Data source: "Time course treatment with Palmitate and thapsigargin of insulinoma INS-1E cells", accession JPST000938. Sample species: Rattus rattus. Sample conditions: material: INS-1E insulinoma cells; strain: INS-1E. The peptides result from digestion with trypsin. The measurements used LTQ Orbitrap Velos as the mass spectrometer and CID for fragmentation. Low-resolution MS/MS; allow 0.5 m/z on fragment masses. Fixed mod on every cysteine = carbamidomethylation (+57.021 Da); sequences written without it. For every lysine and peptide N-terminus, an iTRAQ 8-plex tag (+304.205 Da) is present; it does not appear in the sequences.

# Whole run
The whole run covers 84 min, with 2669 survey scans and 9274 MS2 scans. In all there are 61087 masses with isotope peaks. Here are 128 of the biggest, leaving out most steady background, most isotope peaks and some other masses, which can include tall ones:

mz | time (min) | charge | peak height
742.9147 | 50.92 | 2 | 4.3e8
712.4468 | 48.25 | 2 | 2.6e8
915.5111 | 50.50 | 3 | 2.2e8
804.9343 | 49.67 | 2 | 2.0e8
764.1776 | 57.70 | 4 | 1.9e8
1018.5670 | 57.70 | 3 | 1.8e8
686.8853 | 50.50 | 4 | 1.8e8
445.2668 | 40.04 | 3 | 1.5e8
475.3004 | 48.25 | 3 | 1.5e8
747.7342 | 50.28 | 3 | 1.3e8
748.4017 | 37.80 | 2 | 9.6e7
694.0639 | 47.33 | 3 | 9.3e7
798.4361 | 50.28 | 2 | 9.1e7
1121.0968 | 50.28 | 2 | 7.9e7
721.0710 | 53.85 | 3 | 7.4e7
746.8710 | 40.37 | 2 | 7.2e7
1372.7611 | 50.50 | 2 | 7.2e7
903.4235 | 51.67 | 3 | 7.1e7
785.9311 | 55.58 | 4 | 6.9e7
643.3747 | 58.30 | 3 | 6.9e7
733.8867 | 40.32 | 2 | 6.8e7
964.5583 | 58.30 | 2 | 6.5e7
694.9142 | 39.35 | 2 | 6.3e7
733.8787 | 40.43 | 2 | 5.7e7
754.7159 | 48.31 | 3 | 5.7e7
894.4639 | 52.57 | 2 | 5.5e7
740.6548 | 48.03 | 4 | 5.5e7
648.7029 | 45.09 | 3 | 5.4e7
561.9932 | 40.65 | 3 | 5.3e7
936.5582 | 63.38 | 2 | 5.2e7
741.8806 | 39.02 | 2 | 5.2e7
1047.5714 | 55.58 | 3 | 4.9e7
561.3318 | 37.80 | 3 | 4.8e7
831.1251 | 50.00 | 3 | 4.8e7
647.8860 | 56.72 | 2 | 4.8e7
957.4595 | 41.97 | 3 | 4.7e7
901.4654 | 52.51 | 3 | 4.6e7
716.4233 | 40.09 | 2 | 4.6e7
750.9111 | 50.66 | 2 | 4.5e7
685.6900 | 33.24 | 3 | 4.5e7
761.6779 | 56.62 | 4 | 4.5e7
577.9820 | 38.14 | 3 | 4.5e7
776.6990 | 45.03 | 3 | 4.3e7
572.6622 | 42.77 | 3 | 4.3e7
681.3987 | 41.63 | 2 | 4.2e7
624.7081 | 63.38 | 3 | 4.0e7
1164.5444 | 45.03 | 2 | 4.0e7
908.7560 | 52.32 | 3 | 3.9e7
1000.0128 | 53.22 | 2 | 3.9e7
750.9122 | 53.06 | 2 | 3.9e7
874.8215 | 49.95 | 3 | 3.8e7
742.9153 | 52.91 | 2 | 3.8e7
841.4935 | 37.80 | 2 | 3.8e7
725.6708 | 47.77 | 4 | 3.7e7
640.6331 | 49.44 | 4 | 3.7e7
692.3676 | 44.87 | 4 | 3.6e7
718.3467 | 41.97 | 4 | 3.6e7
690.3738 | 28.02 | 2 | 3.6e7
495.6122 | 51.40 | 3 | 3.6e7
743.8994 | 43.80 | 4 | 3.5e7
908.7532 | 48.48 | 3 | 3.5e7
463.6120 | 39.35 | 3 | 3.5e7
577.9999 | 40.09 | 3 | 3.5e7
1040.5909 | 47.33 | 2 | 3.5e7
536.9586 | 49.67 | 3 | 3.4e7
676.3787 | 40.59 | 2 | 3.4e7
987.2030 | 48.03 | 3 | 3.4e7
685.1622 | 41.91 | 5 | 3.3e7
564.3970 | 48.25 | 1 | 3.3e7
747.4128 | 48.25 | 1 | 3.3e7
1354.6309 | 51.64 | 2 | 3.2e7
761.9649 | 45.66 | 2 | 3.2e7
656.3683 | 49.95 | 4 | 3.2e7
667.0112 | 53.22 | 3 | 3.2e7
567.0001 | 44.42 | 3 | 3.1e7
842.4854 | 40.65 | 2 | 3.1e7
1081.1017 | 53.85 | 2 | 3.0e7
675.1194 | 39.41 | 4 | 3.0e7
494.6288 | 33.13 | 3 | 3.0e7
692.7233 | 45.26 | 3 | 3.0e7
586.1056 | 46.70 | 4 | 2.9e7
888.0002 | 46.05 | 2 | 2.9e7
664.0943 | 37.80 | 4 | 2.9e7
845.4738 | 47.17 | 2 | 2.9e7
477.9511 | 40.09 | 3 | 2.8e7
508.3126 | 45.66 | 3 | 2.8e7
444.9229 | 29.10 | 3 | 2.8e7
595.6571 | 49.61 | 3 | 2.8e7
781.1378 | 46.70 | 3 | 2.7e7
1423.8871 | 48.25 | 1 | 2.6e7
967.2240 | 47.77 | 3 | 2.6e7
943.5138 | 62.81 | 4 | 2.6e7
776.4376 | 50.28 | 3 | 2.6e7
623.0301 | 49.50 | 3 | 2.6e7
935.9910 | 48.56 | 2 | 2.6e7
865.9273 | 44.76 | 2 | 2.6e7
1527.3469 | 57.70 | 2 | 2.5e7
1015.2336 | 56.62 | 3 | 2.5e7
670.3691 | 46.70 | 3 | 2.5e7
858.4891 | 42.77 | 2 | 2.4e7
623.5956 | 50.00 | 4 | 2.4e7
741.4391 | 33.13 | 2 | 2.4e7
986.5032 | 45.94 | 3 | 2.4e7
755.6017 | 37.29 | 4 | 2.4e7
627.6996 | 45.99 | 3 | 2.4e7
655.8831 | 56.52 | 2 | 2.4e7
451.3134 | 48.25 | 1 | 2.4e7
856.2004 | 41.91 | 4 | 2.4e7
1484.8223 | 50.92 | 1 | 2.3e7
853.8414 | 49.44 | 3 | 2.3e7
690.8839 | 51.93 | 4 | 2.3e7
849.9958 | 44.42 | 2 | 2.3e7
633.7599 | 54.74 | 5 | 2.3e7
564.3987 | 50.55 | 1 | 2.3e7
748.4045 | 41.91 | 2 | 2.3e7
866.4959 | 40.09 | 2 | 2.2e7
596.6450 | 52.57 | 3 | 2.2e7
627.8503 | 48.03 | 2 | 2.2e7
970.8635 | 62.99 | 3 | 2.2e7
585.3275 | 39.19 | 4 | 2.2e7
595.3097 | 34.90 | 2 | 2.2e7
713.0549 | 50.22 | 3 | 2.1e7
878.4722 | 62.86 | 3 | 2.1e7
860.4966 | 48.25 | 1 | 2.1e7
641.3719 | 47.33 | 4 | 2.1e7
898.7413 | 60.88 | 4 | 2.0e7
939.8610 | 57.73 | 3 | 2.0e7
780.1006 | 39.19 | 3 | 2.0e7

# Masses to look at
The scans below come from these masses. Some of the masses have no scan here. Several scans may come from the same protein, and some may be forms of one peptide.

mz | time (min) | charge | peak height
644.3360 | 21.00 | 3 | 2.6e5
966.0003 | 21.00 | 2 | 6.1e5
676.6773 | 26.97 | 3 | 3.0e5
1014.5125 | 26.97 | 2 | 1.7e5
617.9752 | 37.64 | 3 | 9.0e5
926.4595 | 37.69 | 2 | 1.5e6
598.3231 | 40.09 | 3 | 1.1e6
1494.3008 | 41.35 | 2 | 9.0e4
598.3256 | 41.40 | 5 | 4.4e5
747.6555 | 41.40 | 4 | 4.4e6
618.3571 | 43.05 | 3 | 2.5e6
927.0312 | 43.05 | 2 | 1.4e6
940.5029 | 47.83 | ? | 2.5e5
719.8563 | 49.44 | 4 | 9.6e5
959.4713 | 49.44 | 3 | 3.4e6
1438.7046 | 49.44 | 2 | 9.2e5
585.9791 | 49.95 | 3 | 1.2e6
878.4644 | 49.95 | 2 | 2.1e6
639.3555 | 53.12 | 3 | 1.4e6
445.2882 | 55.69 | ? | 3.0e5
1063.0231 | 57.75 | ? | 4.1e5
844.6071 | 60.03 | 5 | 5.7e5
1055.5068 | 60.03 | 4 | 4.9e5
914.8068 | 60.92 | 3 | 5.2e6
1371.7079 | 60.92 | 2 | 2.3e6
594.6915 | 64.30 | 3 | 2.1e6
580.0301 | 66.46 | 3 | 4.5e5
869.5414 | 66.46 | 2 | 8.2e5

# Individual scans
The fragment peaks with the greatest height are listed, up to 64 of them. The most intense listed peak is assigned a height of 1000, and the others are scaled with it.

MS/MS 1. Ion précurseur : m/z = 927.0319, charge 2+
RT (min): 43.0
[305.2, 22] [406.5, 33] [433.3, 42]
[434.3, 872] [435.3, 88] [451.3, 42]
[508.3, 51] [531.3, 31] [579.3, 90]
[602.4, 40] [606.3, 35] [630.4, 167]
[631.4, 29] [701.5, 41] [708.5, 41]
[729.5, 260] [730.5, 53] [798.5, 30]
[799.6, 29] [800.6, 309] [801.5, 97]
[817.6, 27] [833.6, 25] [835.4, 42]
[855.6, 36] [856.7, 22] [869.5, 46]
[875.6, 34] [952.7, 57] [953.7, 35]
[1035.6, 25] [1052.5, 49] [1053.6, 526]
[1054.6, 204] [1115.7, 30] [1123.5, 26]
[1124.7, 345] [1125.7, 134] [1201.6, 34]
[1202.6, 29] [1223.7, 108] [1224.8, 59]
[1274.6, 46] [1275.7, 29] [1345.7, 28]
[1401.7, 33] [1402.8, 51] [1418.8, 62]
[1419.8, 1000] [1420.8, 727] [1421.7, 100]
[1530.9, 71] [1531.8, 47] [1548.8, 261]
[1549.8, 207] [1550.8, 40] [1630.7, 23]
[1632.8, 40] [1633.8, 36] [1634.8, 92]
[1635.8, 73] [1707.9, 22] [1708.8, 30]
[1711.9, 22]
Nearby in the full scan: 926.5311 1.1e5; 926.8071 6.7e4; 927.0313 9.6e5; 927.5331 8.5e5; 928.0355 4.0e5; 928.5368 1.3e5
Shortlist:
1. EPVVAPTFEAGK - 99%
From: Protein BEX1 (Bex1, Q3MKQ2, Rattus norvegicus)
Marked peaks: 433.3 y1-H2O; 434.3 b1; 435.3 b1 13C; 451.3 y1; 508.3 y2; 531.3 b2; 579.3 y3; 602.4 a3; 630.4 b3; 631.4 b3 13C; 701.5 a4; 708.5 y4; 729.5 b4; 730.5 b4 13C; 800.6 b5; 801.5 b5 13C; 855.6 y5; 856.7 y5 13C; 1035.6 y7-H2O; 1053.6 y7; 1054.6 y7 13C; 1124.7 y8; 1125.7 y8 13C; 1223.7 y9; 1224.8 y9 13C; 1274.6 b9; 1275.7 b9 13C; 1345.7 b10; 1419.8 y11; 1420.8 y11 13C

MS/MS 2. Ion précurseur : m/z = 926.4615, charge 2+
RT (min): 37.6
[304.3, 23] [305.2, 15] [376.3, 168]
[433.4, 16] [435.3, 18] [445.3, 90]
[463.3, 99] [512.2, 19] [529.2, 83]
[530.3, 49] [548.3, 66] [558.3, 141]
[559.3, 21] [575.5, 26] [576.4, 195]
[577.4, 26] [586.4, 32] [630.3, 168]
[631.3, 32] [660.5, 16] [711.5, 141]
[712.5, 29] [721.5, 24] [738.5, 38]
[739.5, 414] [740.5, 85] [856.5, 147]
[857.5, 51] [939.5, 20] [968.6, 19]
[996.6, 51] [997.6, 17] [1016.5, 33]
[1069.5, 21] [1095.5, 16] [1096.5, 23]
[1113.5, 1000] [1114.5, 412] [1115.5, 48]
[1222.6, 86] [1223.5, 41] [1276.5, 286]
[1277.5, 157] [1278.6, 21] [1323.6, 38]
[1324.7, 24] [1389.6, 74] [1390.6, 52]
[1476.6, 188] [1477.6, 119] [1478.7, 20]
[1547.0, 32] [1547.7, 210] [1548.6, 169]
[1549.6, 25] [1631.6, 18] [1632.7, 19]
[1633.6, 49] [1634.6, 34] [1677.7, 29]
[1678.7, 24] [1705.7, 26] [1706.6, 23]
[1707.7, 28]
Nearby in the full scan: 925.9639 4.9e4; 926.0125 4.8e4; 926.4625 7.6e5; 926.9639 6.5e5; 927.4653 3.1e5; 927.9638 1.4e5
Shortlist:
1. ASLYPCPETPQER - 99%
From: V-type proton ATPase 116 kDa subunit a 1 (Atp6v0a1, P25286, Rattus norvegicus)
Marked peaks: 304.3 y2; 376.3 b1; 435.3 a2; 445.3 b2-H2O; 463.3 b2; 512.2 y4-NH3; 529.2 y4; 548.3 a3; 558.3 b3-H2O; 576.4 b3; 577.4 b3 13C; 630.3 y5; 631.3 y5 13C; 711.5 a4; 721.5 b4-H2O; 739.5 b4; 740.5 b4 13C; 856.5 y7; 857.5 y7 13C; 996.6 b6; 997.6 b6 13C; 1016.5 y8; 1095.5 y9-H2O; 1096.5 y9-NH3; 1113.5 y9; 1114.5 y9 13C; 1222.6 b8; 1223.5 b8 13C; 1276.5 y10; 1277.5 y10 13C; 1323.6 b9; 1324.7 b9 13C; 1389.6 y11; 1390.6 y11 13C; 1476.6 y12; 1477.6 y12 13C; 1677.7 b12; 1678.7 b12 13C

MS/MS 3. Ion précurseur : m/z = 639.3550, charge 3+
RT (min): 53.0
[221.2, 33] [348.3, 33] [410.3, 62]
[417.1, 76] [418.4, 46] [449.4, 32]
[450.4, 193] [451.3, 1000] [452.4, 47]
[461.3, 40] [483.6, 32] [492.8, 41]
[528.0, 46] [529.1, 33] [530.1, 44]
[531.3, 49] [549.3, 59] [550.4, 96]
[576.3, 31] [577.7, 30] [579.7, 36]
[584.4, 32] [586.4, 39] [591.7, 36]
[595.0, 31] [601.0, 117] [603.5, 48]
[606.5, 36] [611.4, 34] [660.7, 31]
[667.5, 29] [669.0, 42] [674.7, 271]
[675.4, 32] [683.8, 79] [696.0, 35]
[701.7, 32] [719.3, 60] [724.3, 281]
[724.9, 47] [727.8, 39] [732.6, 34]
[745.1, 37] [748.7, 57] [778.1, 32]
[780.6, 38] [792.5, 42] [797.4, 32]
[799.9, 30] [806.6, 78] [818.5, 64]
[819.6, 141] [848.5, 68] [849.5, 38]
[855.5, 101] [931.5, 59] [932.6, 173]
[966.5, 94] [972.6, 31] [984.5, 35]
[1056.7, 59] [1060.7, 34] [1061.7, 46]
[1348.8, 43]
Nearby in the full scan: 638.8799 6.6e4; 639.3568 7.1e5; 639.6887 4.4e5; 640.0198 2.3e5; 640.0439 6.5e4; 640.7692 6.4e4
Shortlist:
1. SLENAIEW[+31.9898]SVK - 80%
2. something unlisted - 20%
From: Protein phosphatase methylesterase 1 (Ppme1, Q4FZT2, Rattus norvegicus), if the peptide is right
Marked peaks: 410.3 b5++; 451.3 y1; 452.4 y1 13C; 492.8 y5++; 549.3 y6++; 550.4 y2; 606.5 a3; 674.7 b9-H2O++; 724.3 b10-H2O++; 748.7 b4; 819.6 b5; 855.5 y4; 932.6 b6; 966.5 y5-H2O; 984.5 y5; 1061.7 b7; 1348.8 b9-H2O

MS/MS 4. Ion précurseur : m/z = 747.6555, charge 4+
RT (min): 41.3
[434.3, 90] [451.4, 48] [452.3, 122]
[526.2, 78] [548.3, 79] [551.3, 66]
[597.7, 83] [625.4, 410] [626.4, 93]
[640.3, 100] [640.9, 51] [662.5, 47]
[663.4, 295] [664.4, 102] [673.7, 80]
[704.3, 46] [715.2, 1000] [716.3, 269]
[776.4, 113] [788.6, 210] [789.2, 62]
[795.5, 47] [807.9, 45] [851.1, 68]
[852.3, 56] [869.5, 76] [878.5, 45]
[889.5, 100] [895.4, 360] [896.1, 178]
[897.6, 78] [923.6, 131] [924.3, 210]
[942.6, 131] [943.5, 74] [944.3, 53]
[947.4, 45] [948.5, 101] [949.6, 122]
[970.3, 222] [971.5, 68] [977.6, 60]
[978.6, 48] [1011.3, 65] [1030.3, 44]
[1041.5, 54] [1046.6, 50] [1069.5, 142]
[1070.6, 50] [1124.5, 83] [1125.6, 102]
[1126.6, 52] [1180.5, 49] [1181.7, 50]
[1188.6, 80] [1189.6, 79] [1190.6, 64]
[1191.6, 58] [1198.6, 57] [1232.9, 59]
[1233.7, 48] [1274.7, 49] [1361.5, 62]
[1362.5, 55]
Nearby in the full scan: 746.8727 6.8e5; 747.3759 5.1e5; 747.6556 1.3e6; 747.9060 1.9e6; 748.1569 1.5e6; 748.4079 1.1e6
Shortlist:
1. ENDKVKYEVTEDVYTSR - 99%
From: Adaptor protein, phosphotyrosine interacting with PH domain and leucine zipper 1 (Appl1, A0ABK0M7T7, Rattus norvegicus)
Marked peaks: 434.3 b1; 548.3 b2; 625.4 y5; 626.4 y5 13C; 663.4 b3; 664.4 b3 13C; 673.7 b9+++; 788.6 b12+++; 869.5 y7; 895.4 b7++; 897.6 y12++; 970.3 y8; 971.5 y8 13C; 1069.5 y9; 1070.6 y9 13C; 1124.5 b11++; 1180.5 y10-H2O; 1198.6 y10

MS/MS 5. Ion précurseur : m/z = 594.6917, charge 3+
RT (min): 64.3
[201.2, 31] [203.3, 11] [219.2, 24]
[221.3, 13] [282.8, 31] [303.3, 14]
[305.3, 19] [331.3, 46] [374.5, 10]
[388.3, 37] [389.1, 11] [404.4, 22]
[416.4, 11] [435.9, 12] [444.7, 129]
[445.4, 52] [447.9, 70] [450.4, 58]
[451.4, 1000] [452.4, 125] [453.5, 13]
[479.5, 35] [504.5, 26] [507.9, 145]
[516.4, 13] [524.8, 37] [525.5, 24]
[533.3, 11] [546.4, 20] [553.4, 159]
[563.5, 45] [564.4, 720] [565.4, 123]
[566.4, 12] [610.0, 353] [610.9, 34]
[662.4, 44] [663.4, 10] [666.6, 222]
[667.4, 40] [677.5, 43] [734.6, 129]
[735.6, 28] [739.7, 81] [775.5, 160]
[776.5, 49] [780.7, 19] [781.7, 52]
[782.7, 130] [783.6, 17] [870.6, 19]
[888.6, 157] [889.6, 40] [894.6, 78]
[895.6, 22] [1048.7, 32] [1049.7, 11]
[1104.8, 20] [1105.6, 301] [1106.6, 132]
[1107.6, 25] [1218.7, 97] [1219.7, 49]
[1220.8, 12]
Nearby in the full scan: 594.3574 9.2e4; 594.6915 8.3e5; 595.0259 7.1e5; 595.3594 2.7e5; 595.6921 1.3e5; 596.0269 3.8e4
Shortlist:
1. VEEIICGLIK - 99%
From: 5'-nucleotidase (Nt5c3a, A6K120, Rattus norvegicus)
Marked peaks: 282.8 y2++; 404.4 b1; 444.7 b5++; 447.9 y5++; 451.4 y1; 452.4 y1 13C; 504.5 y6++; 524.8 b6++; 546.4 y2-H2O; 553.4 b7++; 564.4 y2; 565.4 y2 13C; 610.0 b8++; 662.4 b3; 663.4 b3 13C; 666.6 b9++; 677.5 y3; 734.6 y4; 735.6 y4 13C; 775.5 b4; 776.5 b4 13C; 888.6 b5; 889.6 b5 13C; 894.6 y5; 895.6 y5 13C; 1048.7 b6; 1049.7 b6 13C; 1105.6 b7; 1106.6 b7 13C; 1218.7 b8; 1219.7 b8 13C

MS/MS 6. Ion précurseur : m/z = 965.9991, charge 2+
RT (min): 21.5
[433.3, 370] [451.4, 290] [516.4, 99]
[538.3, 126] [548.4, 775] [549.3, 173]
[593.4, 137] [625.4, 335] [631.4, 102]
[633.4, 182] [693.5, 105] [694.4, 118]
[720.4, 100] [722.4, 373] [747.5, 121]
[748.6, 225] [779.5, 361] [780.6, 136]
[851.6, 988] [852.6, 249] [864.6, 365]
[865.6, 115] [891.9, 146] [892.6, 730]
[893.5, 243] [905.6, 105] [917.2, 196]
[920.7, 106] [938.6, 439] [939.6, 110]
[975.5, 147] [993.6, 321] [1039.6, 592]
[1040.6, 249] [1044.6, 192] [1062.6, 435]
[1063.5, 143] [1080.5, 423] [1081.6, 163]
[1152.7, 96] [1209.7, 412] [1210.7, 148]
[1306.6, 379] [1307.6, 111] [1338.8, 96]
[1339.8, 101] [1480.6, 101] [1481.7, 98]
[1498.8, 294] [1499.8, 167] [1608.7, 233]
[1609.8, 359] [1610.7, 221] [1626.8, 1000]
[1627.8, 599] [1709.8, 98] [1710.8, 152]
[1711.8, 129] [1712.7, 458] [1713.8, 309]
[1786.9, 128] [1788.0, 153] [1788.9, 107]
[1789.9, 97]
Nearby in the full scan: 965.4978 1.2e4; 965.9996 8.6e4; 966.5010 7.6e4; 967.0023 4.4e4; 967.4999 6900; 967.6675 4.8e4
Shortlist:
1. QCEGITSPESSK - 99%
From: Protein phosphatase methylesterase 1 (Ppme1, Q4FZT2, Rattus norvegicus)
Marked peaks: 433.3 b1; 451.4 y1; 538.3 y2; 593.4 b2; 625.4 y3; 694.4 a3; 722.4 b3; 779.5 b4; 780.6 b4 13C; 851.6 y5; 852.6 y5 13C; 892.6 b5; 893.5 b5 13C; 938.6 y6; 939.6 y6 13C; 975.5 b6-H2O; 993.6 b6; 1039.6 y7; 1040.6 y7 13C; 1062.6 b7-H2O; 1080.5 b7; 1081.6 b7 13C; 1152.7 y8; 1209.7 y9; 1210.7 y9 13C; 1306.6 b9; 1307.6 b9 13C; 1338.8 y10; 1339.8 y10 13C; 1480.6 b11; 1498.8 y11; 1499.8 y11 13C

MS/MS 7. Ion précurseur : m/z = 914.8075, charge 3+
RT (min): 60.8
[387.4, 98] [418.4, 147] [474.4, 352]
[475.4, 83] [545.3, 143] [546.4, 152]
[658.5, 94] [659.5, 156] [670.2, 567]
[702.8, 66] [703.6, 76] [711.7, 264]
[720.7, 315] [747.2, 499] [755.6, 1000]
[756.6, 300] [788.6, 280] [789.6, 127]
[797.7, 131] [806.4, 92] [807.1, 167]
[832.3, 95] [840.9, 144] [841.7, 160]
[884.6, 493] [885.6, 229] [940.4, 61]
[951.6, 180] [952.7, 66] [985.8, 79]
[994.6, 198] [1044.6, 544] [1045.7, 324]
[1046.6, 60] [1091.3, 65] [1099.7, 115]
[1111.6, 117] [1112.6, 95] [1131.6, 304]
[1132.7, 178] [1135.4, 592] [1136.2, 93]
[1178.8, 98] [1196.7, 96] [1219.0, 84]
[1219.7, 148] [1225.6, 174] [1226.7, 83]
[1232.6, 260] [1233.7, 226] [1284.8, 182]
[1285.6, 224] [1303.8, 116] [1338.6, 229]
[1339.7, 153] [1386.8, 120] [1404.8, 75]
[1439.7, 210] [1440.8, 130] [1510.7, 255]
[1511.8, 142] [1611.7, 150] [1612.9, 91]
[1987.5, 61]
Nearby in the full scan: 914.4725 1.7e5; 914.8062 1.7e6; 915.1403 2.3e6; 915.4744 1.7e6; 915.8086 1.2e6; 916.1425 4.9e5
Shortlist:
1. LQLEYCNLTATSCEPLASVLR - 99%
From: Ribonuclease inhibitor (Rnh1, P29315, Rattus norvegicus)
Marked peaks: 387.4 y3; 418.4 b1; 474.4 y4; 475.4 y4 13C; 545.3 y5; 546.4 b2; 658.5 y6; 659.5 b3; 670.2 b8++; 702.8 y13++; 720.7 b9++; 747.2 b10-H2O++; 755.6 y7; 756.6 y7 13C; 788.6 b4; 789.6 b4 13C; 797.7 b11-H2O++; 806.4 b11++; 840.9 b12-H2O++; 884.6 y8; 885.6 y8 13C; 951.6 b5; 952.7 b5 13C; 985.8 b14-H2O++; 994.6 b14++; 1044.6 y9; 1045.7 y9 13C; 1111.6 b6; 1112.6 b6 13C; 1131.6 y10; 1132.7 y10 13C; 1135.4 b17++; 1178.8 b18++; 1219.0 b19-H2O++; 1225.6 b7; 1226.7 b7 13C; 1232.6 y11; 1233.7 y11 13C; 1284.8 b20++; 1303.8 y12; 1338.6 b8; 1339.7 b8 13C; 1404.8 y13; 1439.7 b9; 1440.8 b9 13C; 1510.7 b10; 1511.8 b10 13C; 1611.7 b11; 1612.9 b11 13C

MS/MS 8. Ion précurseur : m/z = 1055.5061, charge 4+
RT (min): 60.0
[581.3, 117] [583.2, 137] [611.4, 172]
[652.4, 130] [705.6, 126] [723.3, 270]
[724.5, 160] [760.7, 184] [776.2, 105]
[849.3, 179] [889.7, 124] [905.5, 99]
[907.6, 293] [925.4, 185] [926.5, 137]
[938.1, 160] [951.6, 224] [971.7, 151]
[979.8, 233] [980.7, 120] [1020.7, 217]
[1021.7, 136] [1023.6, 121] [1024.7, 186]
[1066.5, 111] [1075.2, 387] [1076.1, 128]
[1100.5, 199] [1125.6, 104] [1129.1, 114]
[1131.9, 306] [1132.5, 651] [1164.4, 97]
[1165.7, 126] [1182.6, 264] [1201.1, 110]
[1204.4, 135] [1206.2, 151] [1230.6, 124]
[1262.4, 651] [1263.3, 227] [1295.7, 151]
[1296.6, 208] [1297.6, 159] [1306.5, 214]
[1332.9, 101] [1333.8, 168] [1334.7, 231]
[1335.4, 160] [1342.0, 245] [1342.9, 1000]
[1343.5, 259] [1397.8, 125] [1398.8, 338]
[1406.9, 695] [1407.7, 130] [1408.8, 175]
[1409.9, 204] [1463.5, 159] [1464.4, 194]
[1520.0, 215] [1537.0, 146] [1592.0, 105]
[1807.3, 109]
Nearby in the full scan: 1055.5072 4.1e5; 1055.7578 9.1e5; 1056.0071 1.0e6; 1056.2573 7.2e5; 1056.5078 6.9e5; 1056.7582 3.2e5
Shortlist:
1. EM[+15.9949]AATTLSGLLQCNFLTMDSAM[+31.9898]QSHFEQLCK - 50%
2. EM[+15.9949]AATTLSGLLQCNFLTM[+31.9898]DSAMQSHFEQLCK - 35%
3. something unlisted - 15%
Too few site-determining ions to place the modification firmly.
From: Proteasome activator complex subunit 4 (Psme4, A0A0G2KAX0, Rattus norvegicus)
Marked peaks (top candidate): 581.3 b2; 611.4 y2; 652.4 b3; 723.3 b4; 925.4 b6; 926.5 b6 13C; 979.8 b15++; 1024.7 y14++; 1075.2 y15++; 1125.6 b8; 1131.9 y16++; 1132.5 y26+++; 1182.6 b9; 1262.4 y18++; 1295.7 b10; 1334.7 y8-H2O; 1342.0 y19++; 1408.8 b11

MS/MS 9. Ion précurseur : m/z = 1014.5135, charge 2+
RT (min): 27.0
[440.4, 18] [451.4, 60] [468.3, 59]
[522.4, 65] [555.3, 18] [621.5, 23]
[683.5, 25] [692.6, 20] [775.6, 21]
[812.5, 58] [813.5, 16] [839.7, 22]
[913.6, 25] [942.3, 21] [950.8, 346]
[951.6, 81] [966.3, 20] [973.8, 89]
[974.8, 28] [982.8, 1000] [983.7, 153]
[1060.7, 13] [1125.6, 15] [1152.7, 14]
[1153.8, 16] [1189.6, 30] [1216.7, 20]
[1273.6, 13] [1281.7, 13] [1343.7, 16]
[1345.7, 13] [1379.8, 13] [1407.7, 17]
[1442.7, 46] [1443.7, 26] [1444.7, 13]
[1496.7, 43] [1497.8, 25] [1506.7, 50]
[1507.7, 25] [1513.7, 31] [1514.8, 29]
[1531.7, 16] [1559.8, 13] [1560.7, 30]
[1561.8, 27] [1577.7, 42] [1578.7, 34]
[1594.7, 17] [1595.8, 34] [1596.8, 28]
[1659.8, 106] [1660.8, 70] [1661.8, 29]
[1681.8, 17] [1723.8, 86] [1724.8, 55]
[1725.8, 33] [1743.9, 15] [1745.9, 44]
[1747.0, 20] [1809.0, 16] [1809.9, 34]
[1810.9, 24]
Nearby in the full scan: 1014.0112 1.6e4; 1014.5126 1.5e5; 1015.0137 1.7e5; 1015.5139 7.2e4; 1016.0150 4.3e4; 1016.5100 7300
Shortlist:
1. YSQETM[+15.9949]EM[+15.9949]AVAK - 99%
From: von Willebrand factor A domain-containing protein 5A (Vwa5al1, D4A1U8, Rattus norvegicus)
Marked peaks: 451.4 y1; 468.3 b1; 522.4 y2; 621.5 y3; 683.5 b3; 812.5 b4; 813.5 b4 13C; 839.7 y5; 913.6 b5; 1189.6 b7; 1216.7 y8; 1407.7 b9; 1506.7 b10; 1507.7 b10 13C; 1559.8 b11-H2O; 1577.7 b11; 1578.7 b11 13C

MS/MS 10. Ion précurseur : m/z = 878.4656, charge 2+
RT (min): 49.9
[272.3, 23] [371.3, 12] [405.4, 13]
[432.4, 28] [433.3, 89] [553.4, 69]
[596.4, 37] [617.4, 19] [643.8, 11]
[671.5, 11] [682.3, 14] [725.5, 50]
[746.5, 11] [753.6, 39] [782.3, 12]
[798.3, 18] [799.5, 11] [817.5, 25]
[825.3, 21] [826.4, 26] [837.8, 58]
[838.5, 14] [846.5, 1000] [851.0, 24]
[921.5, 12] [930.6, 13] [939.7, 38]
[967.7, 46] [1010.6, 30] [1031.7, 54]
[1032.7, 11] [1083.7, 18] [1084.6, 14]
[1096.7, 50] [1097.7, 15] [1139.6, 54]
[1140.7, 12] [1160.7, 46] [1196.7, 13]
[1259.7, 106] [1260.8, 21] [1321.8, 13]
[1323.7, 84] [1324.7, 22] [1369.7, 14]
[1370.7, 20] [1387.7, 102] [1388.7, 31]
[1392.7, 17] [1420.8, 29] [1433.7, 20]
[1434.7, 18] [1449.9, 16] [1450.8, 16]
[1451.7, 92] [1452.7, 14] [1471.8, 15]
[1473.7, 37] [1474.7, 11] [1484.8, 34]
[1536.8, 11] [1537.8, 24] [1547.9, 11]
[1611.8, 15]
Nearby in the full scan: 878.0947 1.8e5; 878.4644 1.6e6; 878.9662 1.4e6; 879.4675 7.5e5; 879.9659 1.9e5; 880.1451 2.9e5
Shortlist:
1. QYETLAEM[+15.9949]VVPR - 99%
From: V-type proton ATPase subunit C 1 (Atp6v1c1, Q5FVI6, Rattus norvegicus)
Marked peaks: 272.3 y2; 433.3 b1; 596.4 b2; 617.4 y5; 725.5 b3; 817.5 y7; 826.4 b4; 939.7 b5; 1010.6 b6; 1031.7 y9; 1032.7 y9 13C; 1139.6 b7; 1140.7 b7 13C; 1160.7 y10; 1323.7 y11; 1324.7 y11 13C; 1484.8 b10

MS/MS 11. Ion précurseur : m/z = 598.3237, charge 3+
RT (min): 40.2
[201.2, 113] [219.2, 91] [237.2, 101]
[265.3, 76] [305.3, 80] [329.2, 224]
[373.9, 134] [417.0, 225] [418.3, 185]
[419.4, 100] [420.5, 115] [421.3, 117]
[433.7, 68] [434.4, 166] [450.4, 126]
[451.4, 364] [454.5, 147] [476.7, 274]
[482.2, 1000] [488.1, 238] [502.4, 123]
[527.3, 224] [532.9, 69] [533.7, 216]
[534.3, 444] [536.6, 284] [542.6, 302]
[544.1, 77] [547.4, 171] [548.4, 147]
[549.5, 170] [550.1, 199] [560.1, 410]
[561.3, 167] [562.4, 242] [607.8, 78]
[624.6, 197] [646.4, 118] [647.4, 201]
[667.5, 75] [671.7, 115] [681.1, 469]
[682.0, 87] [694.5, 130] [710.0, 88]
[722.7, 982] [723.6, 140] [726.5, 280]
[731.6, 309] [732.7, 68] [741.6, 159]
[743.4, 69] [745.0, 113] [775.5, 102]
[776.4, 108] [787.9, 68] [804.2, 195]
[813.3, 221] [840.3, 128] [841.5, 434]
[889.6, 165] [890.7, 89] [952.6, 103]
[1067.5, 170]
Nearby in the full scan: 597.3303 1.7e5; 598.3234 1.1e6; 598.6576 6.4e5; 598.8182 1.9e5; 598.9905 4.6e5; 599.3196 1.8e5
Shortlist:
1. LEM[+15.9949]M[+15.9949]PEFQK - 45%
2. IEM[+15.9949]M[+15.9949]PEFQK - 45%
The sequence fits with Ile and with Leu.
From: 5'-nucleotidase (Nt5c3a, A6K120, Rattus norvegicus)
Marked peaks (top candidate): 418.3 b1; 421.3 b4++; 434.4 y1-NH3; 451.4 y1; 534.3 b6++; 547.4 b2; 562.4 y2-NH3; 607.8 b7++; 694.5 b3; 726.5 y3; 841.5 b4; 952.6 y5; 1067.5 b6

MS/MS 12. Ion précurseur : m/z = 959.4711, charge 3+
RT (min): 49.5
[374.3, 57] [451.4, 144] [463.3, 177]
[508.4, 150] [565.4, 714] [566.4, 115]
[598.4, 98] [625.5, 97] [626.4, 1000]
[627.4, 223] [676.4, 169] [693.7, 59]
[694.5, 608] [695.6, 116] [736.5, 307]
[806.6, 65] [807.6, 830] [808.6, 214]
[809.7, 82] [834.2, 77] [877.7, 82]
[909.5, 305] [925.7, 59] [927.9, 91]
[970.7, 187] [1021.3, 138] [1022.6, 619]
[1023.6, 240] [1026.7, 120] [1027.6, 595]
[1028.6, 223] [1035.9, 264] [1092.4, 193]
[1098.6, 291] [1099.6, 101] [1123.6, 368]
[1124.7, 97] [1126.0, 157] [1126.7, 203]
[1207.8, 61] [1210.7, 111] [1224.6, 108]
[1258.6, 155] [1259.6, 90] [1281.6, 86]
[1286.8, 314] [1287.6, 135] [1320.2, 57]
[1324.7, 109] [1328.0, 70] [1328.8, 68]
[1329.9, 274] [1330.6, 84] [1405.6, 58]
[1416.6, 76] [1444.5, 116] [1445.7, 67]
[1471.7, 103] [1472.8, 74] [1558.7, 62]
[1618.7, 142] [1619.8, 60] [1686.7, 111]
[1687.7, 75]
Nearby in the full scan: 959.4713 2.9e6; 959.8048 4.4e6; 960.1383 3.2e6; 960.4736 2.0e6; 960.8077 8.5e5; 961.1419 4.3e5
Shortlist:
1. SAYPGQ[+0.9840]ITSNM[+15.9949]FCAGYLEGGK - 95%
From: Serine protease 1 (PRSS1, P00760, Bos taurus), a common contaminant
Marked peaks: 451.4 y1; 463.3 b2; 508.4 y2; 565.4 y3; 566.4 y3 13C; 598.4 a3; 626.4 b3; 627.4 b3 13C; 676.4 y4-H2O; 694.5 y4; 695.6 y4 13C; 736.5 b11++; 807.6 y5; 808.6 y5 13C; 834.2 y12++; 877.7 y13++; 909.5 b6; 925.7 b14++; 927.9 y14++; 970.7 y6; 1022.6 b7; 1023.6 b7 13C; 1026.7 b16-H2O++; 1027.6 y7; 1028.6 y7 13C; 1035.9 b16++; 1092.4 b17++; 1098.6 y8; 1099.6 y8 13C; 1123.6 b8; 1124.7 b8 13C; 1126.0 y18++; 1207.8 y19++; 1210.7 b9; 1258.6 y9; 1259.6 y9 13C; 1324.7 b10; 1405.6 y10; 1471.7 b11; 1472.8 b11 13C

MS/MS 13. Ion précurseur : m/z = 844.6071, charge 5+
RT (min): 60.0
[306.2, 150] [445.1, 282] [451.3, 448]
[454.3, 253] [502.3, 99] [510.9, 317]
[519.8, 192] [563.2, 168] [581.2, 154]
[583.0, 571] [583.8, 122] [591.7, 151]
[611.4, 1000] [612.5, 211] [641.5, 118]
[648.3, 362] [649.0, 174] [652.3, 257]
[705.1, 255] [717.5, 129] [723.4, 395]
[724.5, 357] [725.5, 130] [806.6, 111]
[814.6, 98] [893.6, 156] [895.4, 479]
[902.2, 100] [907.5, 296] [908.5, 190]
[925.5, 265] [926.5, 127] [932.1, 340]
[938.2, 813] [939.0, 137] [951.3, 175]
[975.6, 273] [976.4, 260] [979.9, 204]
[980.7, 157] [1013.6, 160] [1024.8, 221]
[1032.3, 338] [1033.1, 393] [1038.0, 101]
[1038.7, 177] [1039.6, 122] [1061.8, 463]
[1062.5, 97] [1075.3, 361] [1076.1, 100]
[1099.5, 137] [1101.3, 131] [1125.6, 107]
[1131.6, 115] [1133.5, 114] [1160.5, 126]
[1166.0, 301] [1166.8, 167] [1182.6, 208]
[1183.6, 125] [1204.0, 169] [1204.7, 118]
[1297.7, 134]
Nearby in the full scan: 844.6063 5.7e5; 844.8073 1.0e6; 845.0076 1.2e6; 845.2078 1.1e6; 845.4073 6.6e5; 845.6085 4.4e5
Shortlist: unidentified

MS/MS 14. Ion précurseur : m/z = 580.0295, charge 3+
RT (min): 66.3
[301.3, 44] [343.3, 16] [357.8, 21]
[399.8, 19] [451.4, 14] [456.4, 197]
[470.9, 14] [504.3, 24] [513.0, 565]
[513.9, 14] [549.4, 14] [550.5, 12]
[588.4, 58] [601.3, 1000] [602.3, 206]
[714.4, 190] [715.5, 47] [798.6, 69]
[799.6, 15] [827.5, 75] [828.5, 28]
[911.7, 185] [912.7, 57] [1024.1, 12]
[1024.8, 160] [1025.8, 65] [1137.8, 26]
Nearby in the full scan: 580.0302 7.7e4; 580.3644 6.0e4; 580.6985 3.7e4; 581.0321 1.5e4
Shortlist:
1. LGLPLLLLPEEAR - 99%
From: tRNA-splicing endonuclease subunit Sen34 (Tsen34, A0ABK0L8H2, Rattus norvegicus)
Marked peaks: 301.3 y5++; 357.8 y6++; 456.4 b6++; 504.3 y4; 513.0 b7++; 588.4 b3; 601.3 y5; 602.3 y5 13C; 714.4 y6; 715.5 y6 13C; 798.6 b5; 799.6 b5 13C; 827.5 y7; 828.5 y7 13C; 911.7 b6; 912.7 b6 13C; 1024.8 b7; 1025.8 b7 13C; 1137.8 b8

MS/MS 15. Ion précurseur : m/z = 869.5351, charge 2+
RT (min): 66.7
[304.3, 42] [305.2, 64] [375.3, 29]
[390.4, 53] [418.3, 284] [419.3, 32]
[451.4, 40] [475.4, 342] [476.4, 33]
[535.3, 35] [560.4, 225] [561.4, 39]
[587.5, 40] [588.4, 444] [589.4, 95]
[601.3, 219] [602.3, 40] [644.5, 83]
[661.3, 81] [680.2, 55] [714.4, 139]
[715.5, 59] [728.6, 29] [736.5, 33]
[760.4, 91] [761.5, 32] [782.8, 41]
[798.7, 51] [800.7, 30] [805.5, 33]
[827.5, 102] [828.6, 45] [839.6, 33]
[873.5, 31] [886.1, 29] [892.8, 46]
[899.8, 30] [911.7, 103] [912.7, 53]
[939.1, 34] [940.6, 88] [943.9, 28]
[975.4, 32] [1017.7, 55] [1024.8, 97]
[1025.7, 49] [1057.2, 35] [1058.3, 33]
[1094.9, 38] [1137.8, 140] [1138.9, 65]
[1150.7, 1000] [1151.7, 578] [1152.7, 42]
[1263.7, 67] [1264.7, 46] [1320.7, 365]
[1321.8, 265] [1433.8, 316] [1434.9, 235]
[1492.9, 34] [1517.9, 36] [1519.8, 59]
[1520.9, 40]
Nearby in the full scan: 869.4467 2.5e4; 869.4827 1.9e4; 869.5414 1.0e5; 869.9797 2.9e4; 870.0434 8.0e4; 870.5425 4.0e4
Same neutral mass as scan 14, at another charge and at about the same time. Recurring here: scan 14's b3, b5, b6, b7, b8, y5, y6 and y7.
Shortlist:
1. LGLPLLLLPEEAR - 90%
From: tRNA-splicing endonuclease subunit Sen34 (Tsen34, A0ABK0L8H2, Rattus norvegicus)
Marked peaks: 375.3 y3; 390.4 a1; 418.3 b1; 419.3 b1 13C; 475.4 b2; 476.4 b2 13C; 560.4 a3; 588.4 b3; 589.4 b3 13C; 601.3 y5; 602.3 y5 13C; 661.3 y12++; 714.4 y6; 715.5 y6 13C; 798.7 b5; 827.5 y7; 828.6 y7 13C; 911.7 b6; 912.7 b6 13C; 940.6 y8; 1024.8 b7; 1025.7 b7 13C; 1137.8 b8; 1138.9 b8 13C; 1150.7 y10; 1151.7 y10 13C; 1263.7 y11; 1264.7 y11 13C; 1320.7 y12; 1321.8 y12 13C; 1492.9 b11

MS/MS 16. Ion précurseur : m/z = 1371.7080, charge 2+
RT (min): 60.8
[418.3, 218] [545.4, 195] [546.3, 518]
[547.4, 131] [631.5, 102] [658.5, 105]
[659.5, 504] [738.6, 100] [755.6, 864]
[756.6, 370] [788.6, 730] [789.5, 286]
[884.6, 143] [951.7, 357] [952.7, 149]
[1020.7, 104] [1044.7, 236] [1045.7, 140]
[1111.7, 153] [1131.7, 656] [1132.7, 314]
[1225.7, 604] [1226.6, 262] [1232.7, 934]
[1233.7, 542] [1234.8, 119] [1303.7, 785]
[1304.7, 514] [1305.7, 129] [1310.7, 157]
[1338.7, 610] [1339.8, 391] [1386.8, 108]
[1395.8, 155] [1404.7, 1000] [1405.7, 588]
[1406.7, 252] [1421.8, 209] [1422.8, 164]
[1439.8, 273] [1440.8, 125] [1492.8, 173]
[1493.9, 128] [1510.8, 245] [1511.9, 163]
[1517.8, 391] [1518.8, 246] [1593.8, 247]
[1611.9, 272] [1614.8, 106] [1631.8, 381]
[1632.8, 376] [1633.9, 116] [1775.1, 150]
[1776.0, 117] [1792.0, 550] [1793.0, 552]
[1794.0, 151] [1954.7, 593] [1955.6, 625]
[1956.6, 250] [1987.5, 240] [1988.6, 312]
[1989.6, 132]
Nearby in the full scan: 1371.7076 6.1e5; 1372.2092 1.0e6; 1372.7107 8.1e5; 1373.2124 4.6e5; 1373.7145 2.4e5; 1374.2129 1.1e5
Same neutral mass as scan 7, at another charge and at about the same time. Shared peaks include that scan's y6, y7, y8, y9, y10, y11, y12 and y13.
Shortlist:
1. LQLEYCNLTATSCEPLASVLR - 99%
From: Ribonuclease inhibitor (Rnh1, P29315, Rattus norvegicus)
Marked peaks: 418.3 b1; 545.4 y5; 546.3 b2; 547.4 b2 13C; 631.5 a3; 658.5 y6; 659.5 b3; 755.6 y7; 756.6 y7 13C; 788.6 b4; 789.5 b4 13C; 884.6 y8; 951.7 b5; 952.7 b5 13C; 1044.7 y9; 1045.7 y9 13C; 1111.7 b6; 1131.7 y10; 1132.7 y10 13C; 1225.7 b7; 1226.6 b7 13C; 1232.7 y11; 1233.7 y11 13C; 1303.7 y12; 1304.7 y12 13C; 1310.7 a8; 1338.7 b8; 1339.8 b8 13C; 1386.8 y13-H2O; 1404.7 y13; 1405.7 y13 13C; 1421.8 b9-H2O; 1439.8 b9; 1440.8 b9 13C; 1492.8 b10-H2O; 1493.9 b10-H2O 13C; 1510.8 b10; 1511.9 b10 13C; 1517.8 y14; 1518.8 y14 13C; 1593.8 b11-H2O; 1611.9 b11; 1614.8 y15-NH3; 1631.8 y15; 1632.8 y15 13C; 1792.0 y16; 1793.0 y16 13C

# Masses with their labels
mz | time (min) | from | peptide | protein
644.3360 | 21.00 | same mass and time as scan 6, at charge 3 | QCEGITSPESSK | Ppme1
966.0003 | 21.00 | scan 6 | QCEGITSPESSK | Ppme1
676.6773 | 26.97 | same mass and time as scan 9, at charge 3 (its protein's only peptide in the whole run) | YSQETM[+15.9949]EM[+15.9949]AVAK | Vwa5al1 (rests on one peptide)
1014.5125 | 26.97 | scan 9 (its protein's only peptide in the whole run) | YSQETM[+15.9949]EM[+15.9949]AVAK | Vwa5al1 (rests on one peptide)
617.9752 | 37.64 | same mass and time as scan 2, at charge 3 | ASLYPCPETPQER | Atp6v0a1
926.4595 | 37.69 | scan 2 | ASLYPCPETPQER | Atp6v0a1
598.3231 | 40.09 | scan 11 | LEM[+15.9949]M[+15.9949]PEFQK (I or L uncertain) | Nt5c3a
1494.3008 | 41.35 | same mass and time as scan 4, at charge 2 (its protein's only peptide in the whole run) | ENDKVKYEVTEDVYTSR | Appl1 (rests on one peptide)
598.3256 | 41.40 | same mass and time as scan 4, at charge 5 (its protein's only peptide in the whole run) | ENDKVKYEVTEDVYTSR | Appl1 (rests on one peptide)
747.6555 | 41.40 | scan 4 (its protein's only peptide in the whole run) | ENDKVKYEVTEDVYTSR | Appl1 (rests on one peptide)
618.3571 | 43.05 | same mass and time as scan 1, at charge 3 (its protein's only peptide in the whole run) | EPVVAPTFEAGK | Bex1 (rests on one peptide)
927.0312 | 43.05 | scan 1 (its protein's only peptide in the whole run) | EPVVAPTFEAGK | Bex1 (rests on one peptide)
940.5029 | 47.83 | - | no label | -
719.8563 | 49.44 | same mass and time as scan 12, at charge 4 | SAYPGQ[+0.9840]ITSNM[+15.9949]FCAGYLEGGK | PRSS1 of Bos taurus, a contaminant
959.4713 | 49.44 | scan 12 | SAYPGQ[+0.9840]ITSNM[+15.9949]FCAGYLEGGK | PRSS1 of Bos taurus, a contaminant
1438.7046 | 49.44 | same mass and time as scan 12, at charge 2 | SAYPGQ[+0.9840]ITSNM[+15.9949]FCAGYLEGGK | PRSS1 of Bos taurus, a contaminant
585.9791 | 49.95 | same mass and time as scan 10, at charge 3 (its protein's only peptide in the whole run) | QYETLAEM[+15.9949]VVPR | Atp6v1c1 (rests on one peptide)
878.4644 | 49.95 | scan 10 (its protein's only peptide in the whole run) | QYETLAEM[+15.9949]VVPR | Atp6v1c1 (rests on one peptide)
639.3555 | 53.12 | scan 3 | SLENAIEW[+31.9898]SVK (uncertain) | Ppme1, if the peptide is right
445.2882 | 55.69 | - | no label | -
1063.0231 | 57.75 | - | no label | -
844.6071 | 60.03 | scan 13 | no label | -
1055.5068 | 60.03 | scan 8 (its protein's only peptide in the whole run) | EM[+15.9949]AATTLSGLLQCNFLTMDSAM[+31.9898]QSHFEQLCK (site uncertain) | Psme4 (rests on one peptide)
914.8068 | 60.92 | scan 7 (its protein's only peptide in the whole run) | LQLEYCNLTATSCEPLASVLR | Rnh1 (rests on one peptide)
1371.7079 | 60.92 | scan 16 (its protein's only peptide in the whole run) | LQLEYCNLTATSCEPLASVLR | Rnh1 (rests on one peptide)
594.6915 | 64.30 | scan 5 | VEEIICGLIK | Nt5c3a
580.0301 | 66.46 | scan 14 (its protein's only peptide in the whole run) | LGLPLLLLPEEAR | Tsen34 (rests on one peptide)
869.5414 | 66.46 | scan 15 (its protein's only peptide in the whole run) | LGLPLLLLPEEAR | Tsen34 (rests on one peptide)

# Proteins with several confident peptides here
- Scans 5 and 11: 2 peptides of 5'-nucleotidase (Nt5c3a, A6K120, Rattus norvegicus). These scans cover residues 44-52 and 63-72 of its 331 residues.